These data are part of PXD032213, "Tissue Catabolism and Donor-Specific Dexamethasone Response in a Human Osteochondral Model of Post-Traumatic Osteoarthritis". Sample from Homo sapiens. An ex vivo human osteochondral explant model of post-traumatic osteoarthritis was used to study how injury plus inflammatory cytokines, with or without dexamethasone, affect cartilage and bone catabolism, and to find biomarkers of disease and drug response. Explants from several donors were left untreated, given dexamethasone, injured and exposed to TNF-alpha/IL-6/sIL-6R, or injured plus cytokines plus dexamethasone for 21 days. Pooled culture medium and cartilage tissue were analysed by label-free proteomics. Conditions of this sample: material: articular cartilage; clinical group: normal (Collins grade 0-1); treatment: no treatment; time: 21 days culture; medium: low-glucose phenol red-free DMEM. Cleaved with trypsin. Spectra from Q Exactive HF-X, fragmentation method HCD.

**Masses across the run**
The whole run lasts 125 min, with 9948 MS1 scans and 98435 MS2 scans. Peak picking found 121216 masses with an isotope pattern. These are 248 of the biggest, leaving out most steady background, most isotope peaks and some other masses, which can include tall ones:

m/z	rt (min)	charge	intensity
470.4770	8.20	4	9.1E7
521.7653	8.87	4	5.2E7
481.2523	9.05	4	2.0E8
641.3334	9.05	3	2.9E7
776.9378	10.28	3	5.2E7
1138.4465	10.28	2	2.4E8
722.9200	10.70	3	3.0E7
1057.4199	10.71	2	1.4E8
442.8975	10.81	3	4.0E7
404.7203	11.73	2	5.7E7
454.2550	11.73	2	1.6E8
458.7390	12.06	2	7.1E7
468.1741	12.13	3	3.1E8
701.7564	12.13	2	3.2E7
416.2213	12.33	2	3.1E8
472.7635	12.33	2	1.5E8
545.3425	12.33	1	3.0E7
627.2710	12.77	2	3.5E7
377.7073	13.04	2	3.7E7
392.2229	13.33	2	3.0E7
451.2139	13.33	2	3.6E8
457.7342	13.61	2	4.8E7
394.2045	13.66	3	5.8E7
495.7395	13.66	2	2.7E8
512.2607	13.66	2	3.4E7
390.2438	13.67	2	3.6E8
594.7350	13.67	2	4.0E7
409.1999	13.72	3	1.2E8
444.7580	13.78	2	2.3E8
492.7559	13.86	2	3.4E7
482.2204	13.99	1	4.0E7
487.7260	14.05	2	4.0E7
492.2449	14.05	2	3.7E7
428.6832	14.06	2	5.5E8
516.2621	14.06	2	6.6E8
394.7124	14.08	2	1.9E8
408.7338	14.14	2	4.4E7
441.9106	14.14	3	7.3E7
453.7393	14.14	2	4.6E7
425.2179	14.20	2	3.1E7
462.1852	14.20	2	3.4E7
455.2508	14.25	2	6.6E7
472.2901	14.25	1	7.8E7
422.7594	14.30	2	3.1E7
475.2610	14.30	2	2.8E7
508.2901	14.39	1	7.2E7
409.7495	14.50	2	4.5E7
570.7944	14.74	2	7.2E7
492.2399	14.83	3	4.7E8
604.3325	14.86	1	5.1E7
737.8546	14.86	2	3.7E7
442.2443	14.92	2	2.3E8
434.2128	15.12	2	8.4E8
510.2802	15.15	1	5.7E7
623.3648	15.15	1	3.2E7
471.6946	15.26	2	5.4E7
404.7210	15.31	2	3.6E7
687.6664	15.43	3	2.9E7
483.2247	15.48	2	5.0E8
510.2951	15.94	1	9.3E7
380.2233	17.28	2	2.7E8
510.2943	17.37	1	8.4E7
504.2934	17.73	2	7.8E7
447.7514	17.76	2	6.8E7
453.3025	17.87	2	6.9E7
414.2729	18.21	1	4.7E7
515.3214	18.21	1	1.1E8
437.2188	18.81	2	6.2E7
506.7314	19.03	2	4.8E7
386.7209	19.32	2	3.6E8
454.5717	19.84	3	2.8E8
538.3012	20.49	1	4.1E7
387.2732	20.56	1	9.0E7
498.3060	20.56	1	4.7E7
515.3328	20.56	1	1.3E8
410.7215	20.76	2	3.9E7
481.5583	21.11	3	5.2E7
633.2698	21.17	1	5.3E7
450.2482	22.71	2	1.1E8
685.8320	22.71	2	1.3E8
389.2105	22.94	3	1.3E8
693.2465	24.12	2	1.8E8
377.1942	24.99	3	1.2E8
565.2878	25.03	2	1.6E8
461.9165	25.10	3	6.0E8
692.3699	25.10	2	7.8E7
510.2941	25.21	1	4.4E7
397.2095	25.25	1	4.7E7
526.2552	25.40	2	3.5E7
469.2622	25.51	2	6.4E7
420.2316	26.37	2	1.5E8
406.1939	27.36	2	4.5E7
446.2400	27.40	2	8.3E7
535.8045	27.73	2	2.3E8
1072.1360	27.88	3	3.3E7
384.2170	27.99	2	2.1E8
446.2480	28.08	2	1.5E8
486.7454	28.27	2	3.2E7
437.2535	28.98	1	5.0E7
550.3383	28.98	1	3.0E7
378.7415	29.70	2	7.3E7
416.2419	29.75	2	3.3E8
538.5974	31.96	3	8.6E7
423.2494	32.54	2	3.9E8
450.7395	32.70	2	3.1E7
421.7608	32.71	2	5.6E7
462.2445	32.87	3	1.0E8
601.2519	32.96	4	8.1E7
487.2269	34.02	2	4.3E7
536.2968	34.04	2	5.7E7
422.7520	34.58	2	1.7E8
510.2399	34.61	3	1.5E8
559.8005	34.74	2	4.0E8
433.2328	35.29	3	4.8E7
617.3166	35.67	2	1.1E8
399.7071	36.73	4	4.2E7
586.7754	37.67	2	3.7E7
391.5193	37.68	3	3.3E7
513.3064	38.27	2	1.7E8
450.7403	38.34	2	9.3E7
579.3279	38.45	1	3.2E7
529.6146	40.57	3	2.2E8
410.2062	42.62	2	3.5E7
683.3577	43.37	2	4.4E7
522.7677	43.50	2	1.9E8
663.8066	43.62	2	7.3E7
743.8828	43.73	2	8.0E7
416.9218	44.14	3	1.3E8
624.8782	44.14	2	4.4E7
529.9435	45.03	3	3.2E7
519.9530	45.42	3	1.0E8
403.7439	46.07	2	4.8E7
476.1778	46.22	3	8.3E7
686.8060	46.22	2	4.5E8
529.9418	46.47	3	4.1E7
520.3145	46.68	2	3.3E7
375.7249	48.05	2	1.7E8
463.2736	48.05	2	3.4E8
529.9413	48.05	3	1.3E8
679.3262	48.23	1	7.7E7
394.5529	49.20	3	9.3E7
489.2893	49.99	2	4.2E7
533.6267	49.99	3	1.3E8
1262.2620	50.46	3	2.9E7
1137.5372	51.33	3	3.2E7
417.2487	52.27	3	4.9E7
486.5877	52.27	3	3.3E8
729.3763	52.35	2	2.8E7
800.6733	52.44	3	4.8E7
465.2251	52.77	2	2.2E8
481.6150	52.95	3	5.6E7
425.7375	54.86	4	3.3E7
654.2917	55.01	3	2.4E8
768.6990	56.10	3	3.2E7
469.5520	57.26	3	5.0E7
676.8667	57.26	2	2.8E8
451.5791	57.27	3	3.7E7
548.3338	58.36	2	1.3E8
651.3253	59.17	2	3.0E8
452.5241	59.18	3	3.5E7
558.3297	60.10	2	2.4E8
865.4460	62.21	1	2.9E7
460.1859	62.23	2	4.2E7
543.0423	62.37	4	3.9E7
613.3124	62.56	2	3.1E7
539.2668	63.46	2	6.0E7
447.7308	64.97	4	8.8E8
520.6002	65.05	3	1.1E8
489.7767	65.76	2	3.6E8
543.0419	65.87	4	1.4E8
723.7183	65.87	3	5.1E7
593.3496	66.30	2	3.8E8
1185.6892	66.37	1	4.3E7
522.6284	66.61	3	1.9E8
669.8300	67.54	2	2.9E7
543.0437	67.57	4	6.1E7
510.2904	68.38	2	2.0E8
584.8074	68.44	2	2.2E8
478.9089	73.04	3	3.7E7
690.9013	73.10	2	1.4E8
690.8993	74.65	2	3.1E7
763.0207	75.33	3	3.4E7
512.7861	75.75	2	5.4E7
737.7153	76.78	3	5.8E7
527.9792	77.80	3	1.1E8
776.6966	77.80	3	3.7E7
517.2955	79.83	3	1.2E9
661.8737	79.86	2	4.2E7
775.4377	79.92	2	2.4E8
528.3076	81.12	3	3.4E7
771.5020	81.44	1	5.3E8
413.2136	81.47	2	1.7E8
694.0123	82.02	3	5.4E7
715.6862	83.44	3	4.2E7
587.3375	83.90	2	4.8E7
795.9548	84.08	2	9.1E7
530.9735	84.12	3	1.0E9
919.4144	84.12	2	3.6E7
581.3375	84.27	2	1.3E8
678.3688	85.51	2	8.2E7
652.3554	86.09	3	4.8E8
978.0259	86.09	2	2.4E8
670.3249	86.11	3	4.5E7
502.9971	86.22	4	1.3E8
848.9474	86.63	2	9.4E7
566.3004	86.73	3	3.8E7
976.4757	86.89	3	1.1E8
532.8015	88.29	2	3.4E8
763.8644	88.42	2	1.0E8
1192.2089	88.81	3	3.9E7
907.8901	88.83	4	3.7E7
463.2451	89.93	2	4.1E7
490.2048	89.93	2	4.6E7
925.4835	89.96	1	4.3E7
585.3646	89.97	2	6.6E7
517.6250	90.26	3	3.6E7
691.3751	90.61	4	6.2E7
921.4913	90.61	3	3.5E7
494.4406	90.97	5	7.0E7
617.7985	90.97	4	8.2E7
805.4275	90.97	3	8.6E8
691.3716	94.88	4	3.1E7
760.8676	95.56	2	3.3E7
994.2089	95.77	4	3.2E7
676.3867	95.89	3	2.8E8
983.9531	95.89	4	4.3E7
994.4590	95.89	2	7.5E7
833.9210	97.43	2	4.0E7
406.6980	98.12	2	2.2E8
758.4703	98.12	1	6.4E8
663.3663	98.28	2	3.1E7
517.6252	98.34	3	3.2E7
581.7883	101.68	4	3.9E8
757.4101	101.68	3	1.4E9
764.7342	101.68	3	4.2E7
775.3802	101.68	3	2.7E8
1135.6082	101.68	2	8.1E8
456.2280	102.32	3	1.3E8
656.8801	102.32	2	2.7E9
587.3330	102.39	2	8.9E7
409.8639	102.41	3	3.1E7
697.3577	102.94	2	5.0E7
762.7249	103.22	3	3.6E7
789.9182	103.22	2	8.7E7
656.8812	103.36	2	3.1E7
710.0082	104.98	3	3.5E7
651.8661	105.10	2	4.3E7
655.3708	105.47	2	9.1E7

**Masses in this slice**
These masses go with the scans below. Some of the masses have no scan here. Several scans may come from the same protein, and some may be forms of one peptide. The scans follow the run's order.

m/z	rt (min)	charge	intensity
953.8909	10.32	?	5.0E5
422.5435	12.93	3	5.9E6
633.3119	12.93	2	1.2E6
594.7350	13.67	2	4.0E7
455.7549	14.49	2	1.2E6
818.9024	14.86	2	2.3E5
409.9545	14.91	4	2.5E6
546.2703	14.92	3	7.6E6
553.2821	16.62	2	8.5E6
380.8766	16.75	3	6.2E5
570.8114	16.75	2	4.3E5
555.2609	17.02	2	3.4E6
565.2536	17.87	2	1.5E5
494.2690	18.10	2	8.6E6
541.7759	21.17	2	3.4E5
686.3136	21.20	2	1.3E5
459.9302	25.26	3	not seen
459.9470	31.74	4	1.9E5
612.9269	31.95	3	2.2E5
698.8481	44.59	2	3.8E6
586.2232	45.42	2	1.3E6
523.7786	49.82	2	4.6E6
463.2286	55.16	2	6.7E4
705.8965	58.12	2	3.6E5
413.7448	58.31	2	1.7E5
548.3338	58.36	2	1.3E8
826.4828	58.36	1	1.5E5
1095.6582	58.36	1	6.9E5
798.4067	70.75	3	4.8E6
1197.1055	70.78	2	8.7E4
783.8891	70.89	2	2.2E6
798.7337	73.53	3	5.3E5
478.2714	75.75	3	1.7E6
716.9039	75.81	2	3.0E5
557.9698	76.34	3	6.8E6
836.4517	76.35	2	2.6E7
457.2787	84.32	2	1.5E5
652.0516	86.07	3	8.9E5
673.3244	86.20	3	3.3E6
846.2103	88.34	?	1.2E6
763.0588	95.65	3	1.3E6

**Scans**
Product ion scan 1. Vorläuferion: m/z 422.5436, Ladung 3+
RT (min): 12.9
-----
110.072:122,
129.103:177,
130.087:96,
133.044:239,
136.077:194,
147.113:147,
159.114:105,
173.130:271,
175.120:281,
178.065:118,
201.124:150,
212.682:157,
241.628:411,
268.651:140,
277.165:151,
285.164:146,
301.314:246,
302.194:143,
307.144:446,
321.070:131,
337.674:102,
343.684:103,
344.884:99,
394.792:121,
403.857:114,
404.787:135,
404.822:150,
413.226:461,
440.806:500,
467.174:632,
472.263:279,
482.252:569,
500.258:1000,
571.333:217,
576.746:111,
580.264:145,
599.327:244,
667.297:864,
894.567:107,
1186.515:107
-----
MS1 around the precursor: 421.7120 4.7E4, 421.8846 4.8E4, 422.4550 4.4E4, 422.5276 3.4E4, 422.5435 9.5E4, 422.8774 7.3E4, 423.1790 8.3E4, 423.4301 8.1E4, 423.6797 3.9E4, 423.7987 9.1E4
Labelled peaks:
129.103,y1-H2O
130.087,y1-NH3
133.044,imm C(cam)
147.113,y1
173.130,internal SL-CO
201.124,internal SL
241.628,b5-H2O^2
285.164,b3
307.144,y2
321.070,internal C[Carbamidomethyl]C[Carbamidomethyl]
343.684,b7^2
413.226,b4
467.174,y3
472.263,a5
482.252,b5-H2O
500.258,b5
571.333,a6
580.264,y4
599.327,b6
667.297,y5
Peptide: RAGQSVSLC[Carbamidomethyl]C[Carbamidomethyl]K (prob. 0.99)

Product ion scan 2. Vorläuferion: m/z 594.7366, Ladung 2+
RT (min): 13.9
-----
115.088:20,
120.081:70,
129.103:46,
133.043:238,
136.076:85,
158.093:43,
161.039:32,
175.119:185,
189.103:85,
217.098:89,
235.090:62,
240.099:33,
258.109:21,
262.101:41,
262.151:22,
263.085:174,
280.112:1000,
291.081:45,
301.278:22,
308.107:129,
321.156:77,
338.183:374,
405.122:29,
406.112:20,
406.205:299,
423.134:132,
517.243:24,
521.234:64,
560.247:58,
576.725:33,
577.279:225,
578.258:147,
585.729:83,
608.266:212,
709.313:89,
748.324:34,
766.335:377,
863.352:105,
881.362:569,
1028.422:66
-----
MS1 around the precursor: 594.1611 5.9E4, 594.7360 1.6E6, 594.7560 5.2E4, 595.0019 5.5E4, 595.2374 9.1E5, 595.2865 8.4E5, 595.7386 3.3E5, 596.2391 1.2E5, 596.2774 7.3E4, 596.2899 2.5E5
Labelled peaks:
120.081,imm F
133.043,a1
158.093,y1-NH3
175.119,y1
262.151,y2
280.112,a2
308.107,b2
405.122,b3-H2O
406.205,y4
423.134,b3
521.234,y5
585.729,p-H2O^2
608.266,y6
709.313,y7
748.324,y8-H2O
766.335,y8
863.352,y9-H2O
881.362,y9
1028.422,y10
Peptide: C[Carbamidomethyl]FDGTSDGSSR (prob. 0.99)

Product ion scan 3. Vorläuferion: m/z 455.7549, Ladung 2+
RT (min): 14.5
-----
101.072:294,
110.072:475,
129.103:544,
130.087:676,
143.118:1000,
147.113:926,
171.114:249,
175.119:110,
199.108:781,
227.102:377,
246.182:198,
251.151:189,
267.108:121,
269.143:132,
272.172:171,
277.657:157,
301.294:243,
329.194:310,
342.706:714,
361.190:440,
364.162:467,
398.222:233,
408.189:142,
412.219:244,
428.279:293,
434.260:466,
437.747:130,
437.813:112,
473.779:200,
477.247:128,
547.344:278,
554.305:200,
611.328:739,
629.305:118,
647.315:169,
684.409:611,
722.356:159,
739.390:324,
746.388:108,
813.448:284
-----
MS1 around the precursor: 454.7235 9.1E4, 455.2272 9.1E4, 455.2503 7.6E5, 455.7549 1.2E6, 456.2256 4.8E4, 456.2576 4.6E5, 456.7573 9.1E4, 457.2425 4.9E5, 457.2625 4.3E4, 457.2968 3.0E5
Labelled peaks:
110.072,imm H
129.103,y1-H2O
130.087,y1-NH3
147.113,y1
199.108,a2
227.102,b2
246.182,y2
251.151,internal HI
267.108,internal EH
342.706,y6^2
364.162,b3
398.222,y7-H2O^2
434.260,y4
477.247,b4
547.344,y5
647.315,b6-H2O
684.409,y6
746.388,b7-H2O
813.448,y7
Peptide: PEHISTVK (prob. 0.99)

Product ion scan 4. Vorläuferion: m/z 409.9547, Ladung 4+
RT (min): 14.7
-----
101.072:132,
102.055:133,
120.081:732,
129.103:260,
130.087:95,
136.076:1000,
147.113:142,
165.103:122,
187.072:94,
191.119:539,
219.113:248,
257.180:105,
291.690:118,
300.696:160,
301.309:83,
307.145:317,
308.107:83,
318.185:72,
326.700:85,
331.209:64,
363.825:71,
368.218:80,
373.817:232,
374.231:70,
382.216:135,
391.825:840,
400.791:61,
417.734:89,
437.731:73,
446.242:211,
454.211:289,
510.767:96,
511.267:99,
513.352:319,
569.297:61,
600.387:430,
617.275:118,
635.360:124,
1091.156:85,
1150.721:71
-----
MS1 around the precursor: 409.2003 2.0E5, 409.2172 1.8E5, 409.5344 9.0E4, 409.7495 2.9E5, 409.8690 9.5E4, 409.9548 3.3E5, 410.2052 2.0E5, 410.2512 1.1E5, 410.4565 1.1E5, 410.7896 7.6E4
Labelled peaks:
101.072,imm Q
102.055,imm E
120.081,imm F
129.103,y1-H2O
130.087,y1-NH3
136.076,imm Y
147.113,y1
187.072,internal GE
307.145,y2
308.107,internal FC[Carbamidomethyl]
318.185,b5^2
382.216,b6^2
417.734,b7^2
437.731,b8-NH3^2
446.242,b8^2
454.211,y3
510.767,b9^2
511.267,b9^2 M+1
617.275,y4
635.360,b5
Peptide: KLQQHQAGEYFC[Carbamidomethyl]K (prob. 0.99)

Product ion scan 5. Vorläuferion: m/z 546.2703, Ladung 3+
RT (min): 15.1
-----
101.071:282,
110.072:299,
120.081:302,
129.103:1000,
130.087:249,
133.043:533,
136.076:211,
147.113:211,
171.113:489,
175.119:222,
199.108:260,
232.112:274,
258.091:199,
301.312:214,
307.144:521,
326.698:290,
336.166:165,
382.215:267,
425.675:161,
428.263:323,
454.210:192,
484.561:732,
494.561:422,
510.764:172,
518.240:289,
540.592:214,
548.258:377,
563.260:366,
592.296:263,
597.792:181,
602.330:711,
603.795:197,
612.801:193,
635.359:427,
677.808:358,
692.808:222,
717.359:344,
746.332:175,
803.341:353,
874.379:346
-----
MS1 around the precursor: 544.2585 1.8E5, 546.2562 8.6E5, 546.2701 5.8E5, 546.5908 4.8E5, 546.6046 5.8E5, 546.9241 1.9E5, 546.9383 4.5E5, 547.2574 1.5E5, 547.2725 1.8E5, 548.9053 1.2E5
The same neutral mass as scan 4, in a different charge state and at about the same time. Shared peaks include scan 4's b5, b6^2, b9^2, y1, y2 and y3.
Labelled peaks:
101.071,imm Q
110.072,imm H
120.081,imm F
129.103,y1-H2O
130.087,y1-NH3
133.043,imm C(cam)
136.076,imm Y
147.113,y1
307.144,y2
382.215,b6^2
454.210,y3
510.764,b9^2
540.592,p-NH3^3
592.296,b10^2
635.359,b5
803.341,y6
874.379,y7
Peptide: KLQQHQAGEYFC[Carbamidomethyl]K (prob. 0.99)

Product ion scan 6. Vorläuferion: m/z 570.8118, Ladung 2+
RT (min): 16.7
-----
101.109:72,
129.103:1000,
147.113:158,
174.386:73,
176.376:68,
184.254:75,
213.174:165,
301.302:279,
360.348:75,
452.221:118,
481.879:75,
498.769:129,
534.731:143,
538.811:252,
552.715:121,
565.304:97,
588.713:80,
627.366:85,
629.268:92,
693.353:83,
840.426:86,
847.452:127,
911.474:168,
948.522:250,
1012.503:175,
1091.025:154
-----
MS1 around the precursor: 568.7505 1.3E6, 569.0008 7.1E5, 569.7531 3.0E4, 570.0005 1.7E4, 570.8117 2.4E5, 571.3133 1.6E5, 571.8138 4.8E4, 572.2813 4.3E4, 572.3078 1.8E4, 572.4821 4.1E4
Labelled peaks:
101.109,a1
129.103,y1-H2O
147.113,y1
452.221,y4
538.811,p-CH4SO^2
565.304,y5
693.353,y6
840.426,y7
911.474,y8
948.522,y9-CH4SO
1012.503,y9
Peptide: KTAFQISM[Oxidation]AK (prob. 0.99)

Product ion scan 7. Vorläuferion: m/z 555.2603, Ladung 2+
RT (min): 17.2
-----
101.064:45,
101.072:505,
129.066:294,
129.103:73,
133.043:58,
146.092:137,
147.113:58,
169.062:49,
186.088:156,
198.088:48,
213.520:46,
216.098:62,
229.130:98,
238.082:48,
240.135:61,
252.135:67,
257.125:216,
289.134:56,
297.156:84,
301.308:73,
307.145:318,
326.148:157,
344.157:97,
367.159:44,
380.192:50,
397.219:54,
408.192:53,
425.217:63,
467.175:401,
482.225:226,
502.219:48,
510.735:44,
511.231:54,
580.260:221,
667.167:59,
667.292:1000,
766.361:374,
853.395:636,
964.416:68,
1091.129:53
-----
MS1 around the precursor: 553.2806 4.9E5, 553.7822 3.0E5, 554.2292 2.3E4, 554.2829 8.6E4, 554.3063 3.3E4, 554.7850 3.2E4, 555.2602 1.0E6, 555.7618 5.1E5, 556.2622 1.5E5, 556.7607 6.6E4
Against scan 1, this peptide measures about 156.10 Da lighter. Shared peaks include that scan's y1, y2, y3, y4 and y5. Shifted by that mass: that scan's b3 to 129.066 (b2 here), b4 to 257.125 (b3 here), b5 to 344.157 (b4 here).
Labelled peaks:
101.072,a2
129.066,b2
129.103,y1-H2O
133.043,imm C(cam)
147.113,y1
186.088,internal GQ
198.088,internal QS-H2O
216.098,internal QS
229.130,a3
257.125,b3
289.134,y2-H2O
307.145,y2
326.148,b4-H2O
344.157,b4
425.217,b5-H2O
467.175,y3
482.225,y8-H2O^2
510.735,y9-H2O^2
511.231,y9-NH3^2
580.260,y4
667.292,y5
766.361,y6
853.395,y7
Peptide: AGQSVSLC[Carbamidomethyl]C[Carbamidomethyl]K (prob. 0.99)

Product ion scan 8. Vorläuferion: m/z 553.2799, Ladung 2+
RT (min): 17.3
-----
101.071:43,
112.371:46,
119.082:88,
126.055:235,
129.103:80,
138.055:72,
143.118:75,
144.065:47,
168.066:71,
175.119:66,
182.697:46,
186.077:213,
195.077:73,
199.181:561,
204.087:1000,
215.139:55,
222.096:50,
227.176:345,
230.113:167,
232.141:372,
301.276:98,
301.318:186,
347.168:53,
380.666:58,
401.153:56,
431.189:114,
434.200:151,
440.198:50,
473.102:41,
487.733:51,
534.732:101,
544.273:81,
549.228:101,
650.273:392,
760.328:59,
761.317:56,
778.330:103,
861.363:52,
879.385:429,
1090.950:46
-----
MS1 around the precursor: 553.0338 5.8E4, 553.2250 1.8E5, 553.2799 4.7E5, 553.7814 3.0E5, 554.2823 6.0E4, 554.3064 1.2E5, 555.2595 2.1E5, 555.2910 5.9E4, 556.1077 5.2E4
Labelled peaks:
101.071,imm Q
175.119,y1
199.181,a2
215.139,internal LT
227.176,b2
230.113,internal TQ
232.141,y2
347.168,y3
380.666,y7-H2O^2
431.189,y8-H2O^2
434.200,y4
440.198,y8^2
487.733,y9-H2O^2
544.273,p-H2O^2
549.228,y5
650.273,y6
760.328,y7-H2O
778.330,y7
879.385,y8
Peptide: LLTQTDSDGR (prob. 0.99)

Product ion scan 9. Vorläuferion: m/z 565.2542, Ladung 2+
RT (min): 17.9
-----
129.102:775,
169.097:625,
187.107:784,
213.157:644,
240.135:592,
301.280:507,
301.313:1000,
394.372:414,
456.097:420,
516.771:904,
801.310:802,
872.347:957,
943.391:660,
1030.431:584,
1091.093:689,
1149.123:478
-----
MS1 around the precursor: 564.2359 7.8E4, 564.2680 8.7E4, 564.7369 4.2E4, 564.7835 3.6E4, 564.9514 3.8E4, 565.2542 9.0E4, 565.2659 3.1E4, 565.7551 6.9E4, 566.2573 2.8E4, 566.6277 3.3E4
Labelled peaks:
169.097,b2-H2O
187.107,b2
240.135,b3-H2O
801.310,y7
872.347,y8
943.391,y9
1030.431,y10
Peptide: VSAADN[Ammonia-loss]GEPMR (prob. 0.35) or another sequence or form (prob. 0.65)

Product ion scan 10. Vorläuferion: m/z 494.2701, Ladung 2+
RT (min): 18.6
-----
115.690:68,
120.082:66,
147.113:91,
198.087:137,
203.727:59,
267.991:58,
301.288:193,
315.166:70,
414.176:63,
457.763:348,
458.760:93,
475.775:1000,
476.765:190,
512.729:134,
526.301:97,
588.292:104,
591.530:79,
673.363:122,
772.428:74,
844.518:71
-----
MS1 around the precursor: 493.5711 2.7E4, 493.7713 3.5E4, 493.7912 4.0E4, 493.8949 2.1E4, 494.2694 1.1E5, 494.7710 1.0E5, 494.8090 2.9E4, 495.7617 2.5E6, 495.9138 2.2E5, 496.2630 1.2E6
Labelled peaks:
120.082,imm F
147.113,y1
198.087,b3-H2O
315.166,b4
414.176,internal FHE
526.301,y4
673.363,y5
772.428,y6
Peptide: GSAVFHEIK (prob. 0.99)

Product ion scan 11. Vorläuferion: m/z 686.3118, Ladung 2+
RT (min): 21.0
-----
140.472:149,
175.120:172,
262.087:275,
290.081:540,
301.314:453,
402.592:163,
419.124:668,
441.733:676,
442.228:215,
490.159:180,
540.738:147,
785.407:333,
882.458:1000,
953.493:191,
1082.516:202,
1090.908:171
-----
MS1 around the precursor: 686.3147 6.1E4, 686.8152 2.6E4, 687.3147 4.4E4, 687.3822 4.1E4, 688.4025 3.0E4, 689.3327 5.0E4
Labelled peaks:
175.120,y1
262.087,a2
290.081,b2
419.124,b3
441.733,y8^2
490.159,b4
785.407,y7
882.458,y8
953.493,y9
Peptide: C[Carbamidomethyl]EEAPPSAAHFR (prob. 0.90)

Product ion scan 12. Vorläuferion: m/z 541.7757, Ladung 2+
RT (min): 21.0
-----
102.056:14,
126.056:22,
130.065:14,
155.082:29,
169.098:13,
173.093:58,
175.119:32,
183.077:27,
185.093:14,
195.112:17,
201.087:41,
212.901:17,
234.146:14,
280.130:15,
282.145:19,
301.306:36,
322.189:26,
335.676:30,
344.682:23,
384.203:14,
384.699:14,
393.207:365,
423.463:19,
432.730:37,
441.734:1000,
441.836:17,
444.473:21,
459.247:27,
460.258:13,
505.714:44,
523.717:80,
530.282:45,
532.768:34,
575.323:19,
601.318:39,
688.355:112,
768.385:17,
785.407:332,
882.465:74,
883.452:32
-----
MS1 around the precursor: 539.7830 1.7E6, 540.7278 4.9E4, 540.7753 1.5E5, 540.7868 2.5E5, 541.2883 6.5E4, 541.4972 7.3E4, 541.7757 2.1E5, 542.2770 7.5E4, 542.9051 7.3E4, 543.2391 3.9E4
Against scan 11, this peptide measures about 289.07 Da lighter. The two peak together, so the shorter may have broken off the longer in the ion source. The peaks in common include that scan's y1, y7, y8 and y8^2. Shifted by that mass: scan 11's b4 to 201.087 (b2 here).
Labelled peaks:
102.056,a1
169.098,internal AP
173.093,a2
175.119,y1
183.077,b2-H2O
185.093,internal PS
195.112,internal PP
201.087,b2
280.130,b3-H2O
282.145,internal PPS
322.189,y2
335.676,y6-H2O^2
344.682,y6^2
384.203,y7-H2O^2
393.207,y7^2
432.730,y8-H2O^2
441.734,y8^2
459.247,y3
530.282,y4
532.768,p-H2O^2
601.318,y5
688.355,y6
768.385,y7-NH3
785.407,y7
882.465,y8
Peptide: EAPPSAAHFR (prob. 0.99)

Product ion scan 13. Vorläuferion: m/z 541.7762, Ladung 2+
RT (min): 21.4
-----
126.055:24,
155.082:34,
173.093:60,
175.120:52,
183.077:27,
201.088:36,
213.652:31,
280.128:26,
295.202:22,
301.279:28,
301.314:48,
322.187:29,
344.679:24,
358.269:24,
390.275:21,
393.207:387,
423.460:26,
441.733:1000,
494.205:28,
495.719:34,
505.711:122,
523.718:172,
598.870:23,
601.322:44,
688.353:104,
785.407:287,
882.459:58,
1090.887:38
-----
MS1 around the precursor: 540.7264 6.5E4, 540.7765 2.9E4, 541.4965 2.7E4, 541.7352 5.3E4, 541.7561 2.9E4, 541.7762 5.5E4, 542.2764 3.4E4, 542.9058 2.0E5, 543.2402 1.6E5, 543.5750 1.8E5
Same precursor as scan 12 and at about the same time. Recurring here: that scan's y2, y5, y6, y6^2, y7, y7^2, y8 and y8^2.
Labelled peaks:
173.093,a2
175.120,y1
183.077,b2-H2O
201.088,b2
280.128,b3-H2O
322.187,y2
344.679,y6^2
393.207,y7^2
441.733,y8^2
601.322,y5
688.353,y6
785.407,y7
882.459,y8
Peptide: EAPPSAAHFR (prob. 0.99)

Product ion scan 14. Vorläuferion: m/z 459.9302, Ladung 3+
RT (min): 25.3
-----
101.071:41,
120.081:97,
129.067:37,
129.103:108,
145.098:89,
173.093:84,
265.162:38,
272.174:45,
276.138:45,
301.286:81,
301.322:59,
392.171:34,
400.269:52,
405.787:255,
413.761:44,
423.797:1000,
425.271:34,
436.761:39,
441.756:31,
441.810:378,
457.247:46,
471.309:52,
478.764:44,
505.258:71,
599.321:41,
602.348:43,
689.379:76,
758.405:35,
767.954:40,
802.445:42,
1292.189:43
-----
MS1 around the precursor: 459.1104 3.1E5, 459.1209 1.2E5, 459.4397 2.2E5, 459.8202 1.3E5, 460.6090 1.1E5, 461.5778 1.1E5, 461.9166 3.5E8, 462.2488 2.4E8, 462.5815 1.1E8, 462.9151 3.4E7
Labelled peaks:
101.071,imm Q
120.081,imm F
272.174,y2
400.269,y3
471.309,y4
602.348,y5
689.379,y6
Peptide: KTAFQISMAKPR (prob. 0.98)

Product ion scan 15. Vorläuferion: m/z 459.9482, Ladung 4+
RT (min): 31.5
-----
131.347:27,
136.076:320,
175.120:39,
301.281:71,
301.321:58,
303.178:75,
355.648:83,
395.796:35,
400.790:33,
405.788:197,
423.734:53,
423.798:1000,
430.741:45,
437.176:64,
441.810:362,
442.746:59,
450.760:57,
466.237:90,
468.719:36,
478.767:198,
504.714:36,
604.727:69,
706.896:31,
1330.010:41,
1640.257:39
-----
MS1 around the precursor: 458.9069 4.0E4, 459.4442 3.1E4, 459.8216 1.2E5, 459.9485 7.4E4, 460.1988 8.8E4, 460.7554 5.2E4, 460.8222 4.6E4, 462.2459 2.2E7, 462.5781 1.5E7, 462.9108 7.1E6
Labelled peaks:
136.076,imm Y
175.120,y1
303.178,y2
355.648,b6^2
437.176,b7^2
466.237,y3
604.727,b10^2
Peptide: DRN[Deamidated]GHEYYGDYYQR (prob. 0.85) or another sequence or form (prob. 0.15)

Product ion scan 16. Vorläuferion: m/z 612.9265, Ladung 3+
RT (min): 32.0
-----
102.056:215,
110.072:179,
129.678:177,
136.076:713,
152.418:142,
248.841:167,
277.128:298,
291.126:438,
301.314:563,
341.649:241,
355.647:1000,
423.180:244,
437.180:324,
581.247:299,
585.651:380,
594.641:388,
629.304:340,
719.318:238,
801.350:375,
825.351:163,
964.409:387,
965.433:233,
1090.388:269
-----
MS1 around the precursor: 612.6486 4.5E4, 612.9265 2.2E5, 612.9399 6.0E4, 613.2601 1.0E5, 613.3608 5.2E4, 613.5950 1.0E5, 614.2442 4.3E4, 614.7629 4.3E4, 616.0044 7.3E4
Labelled peaks:
102.056,imm E
110.072,imm H
136.076,imm Y
291.126,b5^2
355.647,b6^2
437.180,b7^2
581.247,b5
629.304,y4
801.350,y6
964.409,y7
Peptide: DRN[Deamidated]GHEYYGDYYQR (prob. 0.85) or another sequence or form (prob. 0.15)

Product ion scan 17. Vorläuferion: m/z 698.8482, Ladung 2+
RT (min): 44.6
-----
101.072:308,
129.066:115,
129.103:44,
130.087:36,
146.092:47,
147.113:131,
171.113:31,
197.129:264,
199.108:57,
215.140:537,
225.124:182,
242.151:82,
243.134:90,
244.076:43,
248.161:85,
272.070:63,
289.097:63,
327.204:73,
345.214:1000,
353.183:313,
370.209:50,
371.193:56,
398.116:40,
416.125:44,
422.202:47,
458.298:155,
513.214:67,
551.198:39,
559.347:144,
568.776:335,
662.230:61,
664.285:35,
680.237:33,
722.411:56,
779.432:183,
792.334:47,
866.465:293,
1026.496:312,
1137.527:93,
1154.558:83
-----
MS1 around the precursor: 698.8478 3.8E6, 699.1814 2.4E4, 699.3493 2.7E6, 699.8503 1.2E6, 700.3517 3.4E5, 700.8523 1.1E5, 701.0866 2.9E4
Labelled peaks:
101.072,imm Q
129.103,y1-H2O
130.087,y1-NH3
147.113,y1
171.113,internal PT-CO
199.108,internal PT
215.140,a2
225.124,b2-H2O
242.151,internal IQ
243.134,b2
248.161,y2
289.097,internal QC[Carbamidomethyl]
327.204,y3-H2O
345.214,y3
353.183,b3-H2O
371.193,b3
458.298,y4
513.214,b4-H2O
559.347,y5
568.776,y10-H2O^2
722.411,y6
779.432,y7
866.465,y8
1026.496,y9
1137.527,y10-NH3
1154.558,y10
Peptide: EIQC[Carbamidomethyl]SGYTLPTK (prob. 0.99)

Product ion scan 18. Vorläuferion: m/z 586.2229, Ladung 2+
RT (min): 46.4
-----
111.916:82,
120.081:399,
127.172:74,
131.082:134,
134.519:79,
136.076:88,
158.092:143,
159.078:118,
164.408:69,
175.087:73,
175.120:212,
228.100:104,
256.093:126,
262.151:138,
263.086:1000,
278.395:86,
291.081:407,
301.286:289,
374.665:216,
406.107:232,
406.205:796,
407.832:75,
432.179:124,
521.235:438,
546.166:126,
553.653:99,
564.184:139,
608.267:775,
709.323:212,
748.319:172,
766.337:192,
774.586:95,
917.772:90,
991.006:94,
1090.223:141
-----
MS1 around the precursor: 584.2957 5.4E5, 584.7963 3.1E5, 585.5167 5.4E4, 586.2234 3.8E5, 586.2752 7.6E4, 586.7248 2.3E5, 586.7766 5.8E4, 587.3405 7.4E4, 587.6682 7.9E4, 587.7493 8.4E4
Compared with scan 2, this peptide measures about 17.03 Da lighter. Recurring here: that scan's y1, y2, y4, y5, y6, y7 and y8. Shifted by that mass: that scan's b2 to 291.081, b3 to 406.107.
Labelled peaks:
120.081,imm F
131.082,internal GT-CO
158.092,y1-NH3
159.078,internal GT
175.120,y1
262.151,y2
263.086,a2
291.081,b2
374.665,y8-H2O^2
406.107,b3
406.205,y4
432.179,y9-H2O^2
521.235,y5
546.166,b5-H2O
564.184,b5
608.267,y6
709.323,y7
748.319,y8-H2O
766.337,y8
Peptide: C[Pyro-carbamidomethyl]FDGTSDGSSR (prob. 0.75) or another sequence or form (prob. 0.25)

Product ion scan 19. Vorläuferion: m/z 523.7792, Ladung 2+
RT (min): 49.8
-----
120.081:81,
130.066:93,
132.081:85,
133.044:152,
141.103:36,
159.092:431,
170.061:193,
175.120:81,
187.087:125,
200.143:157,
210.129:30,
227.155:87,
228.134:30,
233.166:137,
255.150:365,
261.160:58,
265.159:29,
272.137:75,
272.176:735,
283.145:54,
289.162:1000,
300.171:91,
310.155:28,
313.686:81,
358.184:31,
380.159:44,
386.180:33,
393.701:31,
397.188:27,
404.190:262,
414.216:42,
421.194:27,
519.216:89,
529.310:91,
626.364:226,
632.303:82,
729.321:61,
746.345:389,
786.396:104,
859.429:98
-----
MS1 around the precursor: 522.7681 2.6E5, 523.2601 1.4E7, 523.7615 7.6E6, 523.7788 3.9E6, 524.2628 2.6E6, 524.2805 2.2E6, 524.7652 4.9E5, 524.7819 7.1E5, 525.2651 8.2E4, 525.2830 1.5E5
Labelled peaks:
120.081,imm F
133.044,imm C(cam)
175.120,y1
233.166,a2
261.160,b2
265.159,y5^2
313.686,y6^2
393.701,y7^2
421.194,b3
529.310,y5
626.364,y6
786.396,y7
Peptide: FLC[Carbamidomethyl]PPGSLR (prob. 0.98)

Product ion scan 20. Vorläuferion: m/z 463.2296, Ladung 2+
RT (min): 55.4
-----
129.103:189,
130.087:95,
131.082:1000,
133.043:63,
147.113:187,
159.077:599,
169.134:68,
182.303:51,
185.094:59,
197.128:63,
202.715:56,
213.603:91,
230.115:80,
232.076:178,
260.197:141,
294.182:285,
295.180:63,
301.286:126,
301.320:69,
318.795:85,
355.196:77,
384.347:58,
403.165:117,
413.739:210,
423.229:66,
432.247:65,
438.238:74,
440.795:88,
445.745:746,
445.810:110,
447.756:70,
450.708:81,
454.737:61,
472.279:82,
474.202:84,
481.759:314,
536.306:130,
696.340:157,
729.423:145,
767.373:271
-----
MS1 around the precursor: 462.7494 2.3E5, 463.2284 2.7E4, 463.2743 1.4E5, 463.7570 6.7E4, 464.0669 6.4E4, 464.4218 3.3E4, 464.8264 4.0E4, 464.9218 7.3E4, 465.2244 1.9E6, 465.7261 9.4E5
Labelled peaks:
129.103,y1-H2O
130.087,y1-NH3
131.082,a2
133.043,imm C(cam)
147.113,y1
159.077,b2
230.115,b3
232.076,internal AC[Carbamidomethyl]
294.182,y2
403.165,internal C[Carbamidomethyl]LE
423.229,y3
474.202,internal AC[Carbamidomethyl]LE
536.306,y4
696.340,y5
767.373,y6
Peptide: SAAC[Carbamidomethyl]LEFK (prob. 0.99)

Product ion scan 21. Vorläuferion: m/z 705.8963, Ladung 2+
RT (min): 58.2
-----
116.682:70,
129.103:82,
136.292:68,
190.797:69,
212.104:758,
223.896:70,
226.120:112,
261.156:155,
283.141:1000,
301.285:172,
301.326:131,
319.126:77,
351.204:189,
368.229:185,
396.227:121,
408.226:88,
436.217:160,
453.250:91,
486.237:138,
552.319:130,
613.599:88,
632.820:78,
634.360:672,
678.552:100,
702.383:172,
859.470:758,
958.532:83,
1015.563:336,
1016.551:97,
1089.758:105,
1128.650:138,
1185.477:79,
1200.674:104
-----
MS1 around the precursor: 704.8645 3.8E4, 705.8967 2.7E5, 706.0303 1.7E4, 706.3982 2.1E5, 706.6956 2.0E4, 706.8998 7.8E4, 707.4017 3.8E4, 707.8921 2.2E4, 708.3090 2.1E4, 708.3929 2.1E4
Labelled peaks:
129.103,y1-H2O
212.104,b2
226.120,internal PQ
261.156,y2
283.141,b3
368.229,a4
396.227,b4
436.217,b5-NH3
453.250,b5
486.237,internal PQPY
552.319,b6
634.360,y5
859.470,y7
958.532,y8
1015.563,y9
1128.650,y10
Peptide: PNAIGVPQPYLNK (prob. 0.99)

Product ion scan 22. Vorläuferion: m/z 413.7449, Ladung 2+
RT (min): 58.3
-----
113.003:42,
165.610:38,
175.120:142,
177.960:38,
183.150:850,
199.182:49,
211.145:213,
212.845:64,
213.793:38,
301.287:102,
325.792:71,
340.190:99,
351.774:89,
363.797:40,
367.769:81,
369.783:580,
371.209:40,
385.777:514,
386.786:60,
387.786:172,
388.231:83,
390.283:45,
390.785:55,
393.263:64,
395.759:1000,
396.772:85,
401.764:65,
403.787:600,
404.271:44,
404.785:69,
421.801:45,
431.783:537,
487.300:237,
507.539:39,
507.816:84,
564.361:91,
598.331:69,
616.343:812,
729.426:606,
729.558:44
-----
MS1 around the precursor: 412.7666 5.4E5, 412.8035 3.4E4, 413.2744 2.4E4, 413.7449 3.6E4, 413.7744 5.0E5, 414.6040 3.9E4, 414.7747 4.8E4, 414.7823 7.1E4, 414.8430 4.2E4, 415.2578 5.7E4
Labelled peaks:
175.120,y1
183.150,a2
211.145,b2
340.190,b3
371.209,y3-NH3
388.231,y3
487.300,y4
598.331,y5-H2O
616.343,y5
729.426,y6
Peptide: PLEVNVR (prob. 0.99)

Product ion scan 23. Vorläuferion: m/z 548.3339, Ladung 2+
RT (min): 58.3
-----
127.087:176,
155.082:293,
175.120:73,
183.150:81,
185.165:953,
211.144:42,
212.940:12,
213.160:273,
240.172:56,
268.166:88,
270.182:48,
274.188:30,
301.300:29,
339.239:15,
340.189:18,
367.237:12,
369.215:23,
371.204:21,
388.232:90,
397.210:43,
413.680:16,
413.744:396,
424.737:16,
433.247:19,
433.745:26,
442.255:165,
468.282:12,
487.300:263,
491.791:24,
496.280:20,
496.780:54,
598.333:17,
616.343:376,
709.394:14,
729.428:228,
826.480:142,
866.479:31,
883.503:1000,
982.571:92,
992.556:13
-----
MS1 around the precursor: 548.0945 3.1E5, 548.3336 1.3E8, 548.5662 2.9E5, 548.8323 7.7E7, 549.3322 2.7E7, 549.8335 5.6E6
Compared with scan 22, the neutral mass is about 269.18 Da heavier. The peaks in common include that scan's y1, y3, y4, y5 and y6.
Labelled peaks:
127.087,internal GP-CO
155.082,internal GP
175.120,y1
183.150,internal PL-CO
185.165,a2
211.144,internal PL
213.160,b2
268.166,internal GPL
270.182,b3
274.188,y2
339.239,a4
340.189,internal PLE
367.237,b4
371.204,y3-NH3
388.232,y3
397.210,internal GPLE
413.744,y7^2
433.247,y8-H2O^2
433.745,y8-NH3^2
442.255,y8^2
487.300,y4
491.791,y9^2
598.333,y5-H2O
616.343,y5
729.428,y6
826.480,y7
866.479,y8-NH3
883.503,y8
982.571,y9
Peptide: IVGPLEVNVR (prob. 0.99)

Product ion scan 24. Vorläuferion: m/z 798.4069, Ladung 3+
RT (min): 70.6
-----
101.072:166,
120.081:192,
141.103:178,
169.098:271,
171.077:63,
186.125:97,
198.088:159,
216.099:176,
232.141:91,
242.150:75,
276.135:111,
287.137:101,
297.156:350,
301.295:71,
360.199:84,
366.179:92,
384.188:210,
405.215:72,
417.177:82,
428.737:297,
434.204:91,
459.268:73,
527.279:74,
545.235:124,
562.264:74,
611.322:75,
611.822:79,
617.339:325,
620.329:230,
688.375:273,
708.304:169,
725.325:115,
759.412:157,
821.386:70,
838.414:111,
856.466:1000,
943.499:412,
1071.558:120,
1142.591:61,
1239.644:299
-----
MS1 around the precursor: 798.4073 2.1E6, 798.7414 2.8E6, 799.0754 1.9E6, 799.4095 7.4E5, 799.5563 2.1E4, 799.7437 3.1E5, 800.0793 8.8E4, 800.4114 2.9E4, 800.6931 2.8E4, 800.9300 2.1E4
Labelled peaks:
101.072,a1
120.081,imm F
141.103,internal PA-CO
169.098,internal PA
198.088,b2-H2O
216.099,b2
232.141,y2
242.150,internal LQ
276.135,internal FQ
287.137,b3
297.156,internal PAQ
360.199,y3
384.188,internal PAQS
405.215,internal QYL
417.177,b4-NH3
428.737,y9^2
434.204,b4
459.268,y4
527.279,y11-H2O^2
545.235,b5-NH3
562.264,b5
611.322,y13-H2O^2
611.822,y13-H2O^2 M+1
617.339,y6
620.329,y13^2
688.375,y7
708.304,b6-NH3
725.325,b6
759.412,y8
821.386,b7-NH3
838.414,b7
856.466,y9
943.499,y10
1071.558,y11
1142.591,y12
1239.644,y13
Peptide: QSAFQYLQSTPAQSPAAGTVQGR (prob. 0.99)

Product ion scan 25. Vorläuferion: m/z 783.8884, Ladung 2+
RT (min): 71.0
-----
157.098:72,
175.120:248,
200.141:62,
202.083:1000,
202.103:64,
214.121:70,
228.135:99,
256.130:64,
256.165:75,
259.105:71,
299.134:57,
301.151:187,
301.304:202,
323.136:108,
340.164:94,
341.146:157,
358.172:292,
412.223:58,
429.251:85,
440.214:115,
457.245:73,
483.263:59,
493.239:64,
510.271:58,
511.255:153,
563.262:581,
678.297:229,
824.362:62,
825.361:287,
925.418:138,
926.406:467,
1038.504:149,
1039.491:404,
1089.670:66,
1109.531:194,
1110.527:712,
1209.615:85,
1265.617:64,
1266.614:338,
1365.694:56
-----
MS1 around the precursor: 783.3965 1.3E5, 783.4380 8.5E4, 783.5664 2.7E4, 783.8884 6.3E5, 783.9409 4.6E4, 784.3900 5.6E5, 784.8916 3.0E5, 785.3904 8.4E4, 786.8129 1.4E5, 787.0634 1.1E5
Labelled peaks:
157.098,internal VG
175.120,y1
202.083,b2
214.121,internal NV
228.135,internal GVA
256.165,internal VGV
301.151,b3
340.164,b4-H2O
341.146,b4-NH3
358.172,b4
440.214,b5-NH3
457.245,b5
510.271,b6-H2O
511.255,b6-NH3
563.262,y4
678.297,y5
825.361,y6
926.406,y7
1039.491,y8
1110.527,y9
1266.614,y11
1365.694,y12
Peptide: SNVGVALTFN[Deamidated]C[Carbamidomethyl]VER (prob. 0.99)

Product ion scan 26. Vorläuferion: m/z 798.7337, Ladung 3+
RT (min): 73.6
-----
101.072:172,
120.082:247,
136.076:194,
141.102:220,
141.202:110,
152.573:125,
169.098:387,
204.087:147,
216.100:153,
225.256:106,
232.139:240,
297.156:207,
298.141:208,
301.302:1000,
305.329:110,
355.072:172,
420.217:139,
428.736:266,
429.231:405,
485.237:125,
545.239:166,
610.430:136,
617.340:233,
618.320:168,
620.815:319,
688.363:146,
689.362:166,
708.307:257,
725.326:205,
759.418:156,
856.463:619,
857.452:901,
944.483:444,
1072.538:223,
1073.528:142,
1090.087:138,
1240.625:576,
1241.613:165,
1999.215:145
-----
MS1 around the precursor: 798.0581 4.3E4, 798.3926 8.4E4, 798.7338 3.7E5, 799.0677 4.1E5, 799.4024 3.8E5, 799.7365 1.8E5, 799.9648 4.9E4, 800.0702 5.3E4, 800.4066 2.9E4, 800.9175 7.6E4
Against scan 24, this peptide measures about 0.98 Da heavier. Recurring here: scan 24's b2, b6 and y2. Moved by the same mass, divided by the ion's charge: that scan's y6 to 618.320, y7 to 689.362, y9 to 857.452, y9^2 to 429.231, y10 to 944.483.
Labelled peaks:
101.072,a1
120.082,imm F
136.076,imm Y
141.102,internal PA-CO
169.098,internal PA
216.100,b2
232.139,y2
297.156,internal PAQ
420.217,y9-H2O^2
429.231,y9^2
545.239,b5-NH3
618.320,y6
620.815,y13^2
689.362,y7
708.307,b6-NH3
725.326,b6
857.452,y9
944.483,y10
1072.538,y11
1240.625,y13
Peptide: QSAFQYLQSTPAQSPAAGTVQ[Deamidated]GR (prob. 0.70) or QSAFQYLQSTPAQ[Deamidated]SPAAGTVQGR (prob. 0.05) or another sequence or form (prob. 0.25)

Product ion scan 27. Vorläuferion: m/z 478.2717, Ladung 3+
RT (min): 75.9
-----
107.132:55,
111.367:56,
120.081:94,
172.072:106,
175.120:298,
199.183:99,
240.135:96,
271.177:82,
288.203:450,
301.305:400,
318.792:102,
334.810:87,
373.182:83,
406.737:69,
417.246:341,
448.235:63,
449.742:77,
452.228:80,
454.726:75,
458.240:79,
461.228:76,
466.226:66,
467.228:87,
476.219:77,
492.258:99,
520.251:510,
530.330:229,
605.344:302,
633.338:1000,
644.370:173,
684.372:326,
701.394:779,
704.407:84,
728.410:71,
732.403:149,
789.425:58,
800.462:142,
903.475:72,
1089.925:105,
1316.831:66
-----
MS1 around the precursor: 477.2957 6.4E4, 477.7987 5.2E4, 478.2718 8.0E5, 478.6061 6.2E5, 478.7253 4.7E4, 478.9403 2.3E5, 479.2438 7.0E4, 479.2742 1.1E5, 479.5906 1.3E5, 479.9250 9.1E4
Labelled peaks:
120.081,imm F
172.072,internal GN
175.120,y1
271.177,y2-NH3
288.203,y2
373.182,b3
417.246,y3
492.258,a4
520.251,b4
530.330,y4
605.344,a5
633.338,b5
644.370,y5
684.372,y6-NH3
701.394,y6
704.407,a6
732.403,b6
789.425,b7
800.462,y7
903.475,b8
Peptide: DRTFLVGNLEIR (prob. 0.99)

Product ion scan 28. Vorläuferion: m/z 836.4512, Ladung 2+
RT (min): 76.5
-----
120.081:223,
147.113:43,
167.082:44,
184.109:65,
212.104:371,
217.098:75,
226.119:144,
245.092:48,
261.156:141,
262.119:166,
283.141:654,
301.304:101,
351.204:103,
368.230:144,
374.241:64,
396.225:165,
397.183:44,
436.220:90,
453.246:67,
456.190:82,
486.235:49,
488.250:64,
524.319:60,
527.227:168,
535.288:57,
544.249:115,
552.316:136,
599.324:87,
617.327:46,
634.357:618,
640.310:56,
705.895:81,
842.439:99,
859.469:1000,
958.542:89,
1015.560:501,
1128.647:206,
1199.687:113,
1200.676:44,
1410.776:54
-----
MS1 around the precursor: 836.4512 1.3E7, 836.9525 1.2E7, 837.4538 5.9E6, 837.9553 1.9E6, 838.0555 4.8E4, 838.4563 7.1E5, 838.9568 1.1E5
Compared with scan 21, this peptide measures about 261.11 Da heavier. Shared peaks include scan 21's y2, y5, y7, y8, y9 and y10. Shifted by that mass: scan 21's b3 to 544.249 (b5 here).
Labelled peaks:
120.081,imm F
147.113,y1
184.109,internal NP-CO
212.104,internal NP
226.119,internal PQ
245.092,b2-NH3
261.156,y2
262.119,b2
283.141,internal PNA
374.241,y3
396.225,internal PNAI
397.183,internal NPNA
453.246,internal PNAIG
456.190,b4-NH3
486.235,internal PQPY
488.250,internal PYLN
527.227,b5-NH3
544.249,b5
552.316,internal PNAIGV
599.324,internal PQPYL
617.327,y5-NH3
634.357,y5
640.310,b6-NH3
705.895,y13^2
842.439,y7-NH3
859.469,y7
958.542,y8
1015.560,y9
1128.647,y10
1199.687,y11
1410.776,y13
Peptide: FNPNAIGVPQPYLNK (prob. 0.99)

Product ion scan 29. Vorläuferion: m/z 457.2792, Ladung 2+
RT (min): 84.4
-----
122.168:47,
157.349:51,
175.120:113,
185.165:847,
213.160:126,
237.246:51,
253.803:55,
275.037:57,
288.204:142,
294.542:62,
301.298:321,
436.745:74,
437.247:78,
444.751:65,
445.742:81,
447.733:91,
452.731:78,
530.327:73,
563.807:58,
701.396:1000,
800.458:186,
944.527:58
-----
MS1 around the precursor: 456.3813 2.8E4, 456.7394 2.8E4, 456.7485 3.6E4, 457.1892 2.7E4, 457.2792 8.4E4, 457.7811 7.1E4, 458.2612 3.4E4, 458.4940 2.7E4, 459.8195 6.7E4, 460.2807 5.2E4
Relative to scan 27, the neutral mass is about 519.25 Da lighter. Shared peaks include scan 27's y1, y2, y4, y6 and y7. Moved by the same mass: scan 27's b6 to 213.160 (b2 here).
Labelled peaks:
175.120,y1
185.165,a2
213.160,b2
288.204,y2
530.327,y4
701.396,y6
800.458,y7
Peptide: LVGNLEIR (prob. 0.99)

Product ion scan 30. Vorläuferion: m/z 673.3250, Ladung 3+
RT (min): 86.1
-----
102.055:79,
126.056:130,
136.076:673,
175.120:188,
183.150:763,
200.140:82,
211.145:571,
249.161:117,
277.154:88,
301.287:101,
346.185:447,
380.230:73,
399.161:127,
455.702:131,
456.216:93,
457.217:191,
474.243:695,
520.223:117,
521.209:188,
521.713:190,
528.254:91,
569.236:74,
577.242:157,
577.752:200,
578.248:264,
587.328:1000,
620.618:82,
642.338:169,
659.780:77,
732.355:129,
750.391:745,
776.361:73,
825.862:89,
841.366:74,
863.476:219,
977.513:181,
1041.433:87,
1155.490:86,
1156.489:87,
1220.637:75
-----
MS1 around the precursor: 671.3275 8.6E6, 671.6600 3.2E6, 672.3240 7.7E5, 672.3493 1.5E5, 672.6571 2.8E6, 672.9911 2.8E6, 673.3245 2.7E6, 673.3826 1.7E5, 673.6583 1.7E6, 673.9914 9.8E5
Labelled peaks: none
Peptide: no peptide assigned

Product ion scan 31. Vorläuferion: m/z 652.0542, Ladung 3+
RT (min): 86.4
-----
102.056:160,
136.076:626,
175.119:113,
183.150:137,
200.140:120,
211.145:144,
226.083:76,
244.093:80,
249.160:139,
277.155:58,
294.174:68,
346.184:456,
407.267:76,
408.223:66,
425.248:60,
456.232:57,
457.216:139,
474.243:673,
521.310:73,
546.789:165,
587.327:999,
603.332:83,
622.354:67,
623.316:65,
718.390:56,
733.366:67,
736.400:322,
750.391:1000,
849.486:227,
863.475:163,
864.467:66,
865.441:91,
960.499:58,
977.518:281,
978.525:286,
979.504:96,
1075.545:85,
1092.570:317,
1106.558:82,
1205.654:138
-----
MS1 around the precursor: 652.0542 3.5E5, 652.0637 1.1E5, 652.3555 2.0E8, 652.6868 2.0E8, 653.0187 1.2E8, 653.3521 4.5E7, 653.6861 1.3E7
Labelled peaks:
136.076,imm Y
175.119,y1
249.160,a2
277.155,b2
425.248,b7^2
623.316,b5
718.390,b6-H2O
736.400,b6
849.486,b7
864.467,y7
Peptide: LYMKSLLKIFAWATLR (prob. 0.90)
Looks chimeric with: IPPVNTNLENLYLQGNR (3+), giving b2 211.145, y3 346.184, y4 474.243, y5 587.327, b6 622.354, b9 978.525, b10 1092.570, y9 1106.558, b11 1205.654

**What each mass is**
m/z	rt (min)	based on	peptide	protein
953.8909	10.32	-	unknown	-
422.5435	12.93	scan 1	RAGQSVSLC[Carbamidomethyl]C[Carbamidomethyl]K	CILP
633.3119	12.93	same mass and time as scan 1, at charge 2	RAGQSVSLC[Carbamidomethyl]C[Carbamidomethyl]K	CILP
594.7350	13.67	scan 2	C[Carbamidomethyl]FDGTSDGSSR	CILP
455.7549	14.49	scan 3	PEHISTVK	CILP
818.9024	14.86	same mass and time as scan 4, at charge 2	KLQQHQAGEYFC[Carbamidomethyl]K	CILP
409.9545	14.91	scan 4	KLQQHQAGEYFC[Carbamidomethyl]K	CILP
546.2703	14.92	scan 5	KLQQHQAGEYFC[Carbamidomethyl]K	CILP
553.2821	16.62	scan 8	LLTQTDSDGR	CILP
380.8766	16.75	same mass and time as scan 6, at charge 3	KTAFQISM[Oxidation]AK	CILP
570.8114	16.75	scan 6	KTAFQISM[Oxidation]AK	CILP
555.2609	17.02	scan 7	AGQSVSLC[Carbamidomethyl]C[Carbamidomethyl]K	CILP
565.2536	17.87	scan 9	VSAADN[Ammonia-loss]GEPMR (only a guess)	CILP, if the peptide is right
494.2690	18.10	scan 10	GSAVFHEIK	CILP
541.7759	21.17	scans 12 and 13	EAPPSAAHFR	CILP
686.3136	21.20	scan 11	C[Carbamidomethyl]EEAPPSAAHFR	CILP
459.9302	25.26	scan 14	KTAFQISMAKPR	CILP
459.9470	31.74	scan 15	DRN[Deamidated]GHEYYGDYYQR	ECRG4
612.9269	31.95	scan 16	DRN[Deamidated]GHEYYGDYYQR	ECRG4
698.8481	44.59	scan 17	EIQC[Carbamidomethyl]SGYTLPTK	CILP
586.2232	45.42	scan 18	C[Pyro-carbamidomethyl]FDGTSDGSSR (uncertain)	CILP, if the peptide is right
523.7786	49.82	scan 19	FLC[Carbamidomethyl]PPGSLR	CILP
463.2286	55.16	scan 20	SAAC[Carbamidomethyl]LEFK	CILP
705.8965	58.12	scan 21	PNAIGVPQPYLNK	CILP
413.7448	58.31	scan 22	PLEVNVR	CILP
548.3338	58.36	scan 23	IVGPLEVNVR	CILP
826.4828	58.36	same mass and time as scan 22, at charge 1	PLEVNVR	CILP
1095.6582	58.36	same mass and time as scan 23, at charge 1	IVGPLEVNVR	CILP
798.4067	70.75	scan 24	QSAFQYLQSTPAQSPAAGTVQGR	CILP
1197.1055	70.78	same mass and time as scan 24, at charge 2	QSAFQYLQSTPAQSPAAGTVQGR	CILP
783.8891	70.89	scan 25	SNVGVALTFN[Deamidated]C[Carbamidomethyl]VER	CILP
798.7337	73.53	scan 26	QSAFQYLQSTPAQSPAAGTVQ[Deamidated]GR (uncertain)	CILP, if the peptide is right
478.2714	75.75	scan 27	DRTFLVGNLEIR	CILP
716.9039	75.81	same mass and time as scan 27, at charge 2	DRTFLVGNLEIR	CILP
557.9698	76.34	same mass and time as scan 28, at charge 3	FNPNAIGVPQPYLNK	CILP
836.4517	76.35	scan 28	FNPNAIGVPQPYLNK	CILP
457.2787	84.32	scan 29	LVGNLEIR	CILP
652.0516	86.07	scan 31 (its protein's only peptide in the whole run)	LYMKSLLKIFAWATLR	GPAT4 (rests on one peptide)
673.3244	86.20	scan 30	unknown	-
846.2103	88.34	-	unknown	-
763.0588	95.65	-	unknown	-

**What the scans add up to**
- Scans 1, 2, 3, 4, 5, 6, 7, 8, 10, 11, 12, 13, 14, 17, 19, 20, 21, 22, 23, 24, 25, 27, 28 and 29: 22 peptides of Cartilage intermediate layer protein 1 (CILP, O75339). These scans cover residues 137-145, 252-261, 321-331, 365-377, 464-475, 561-569, 690-697, 726-737, 842-856, 871-882, 902-913, 960-969, 1002-1009, 1095-1105, 1109-1122 and 1127-1149 of its 1184 residues. Scans 9, 18 and 26 may belong here too.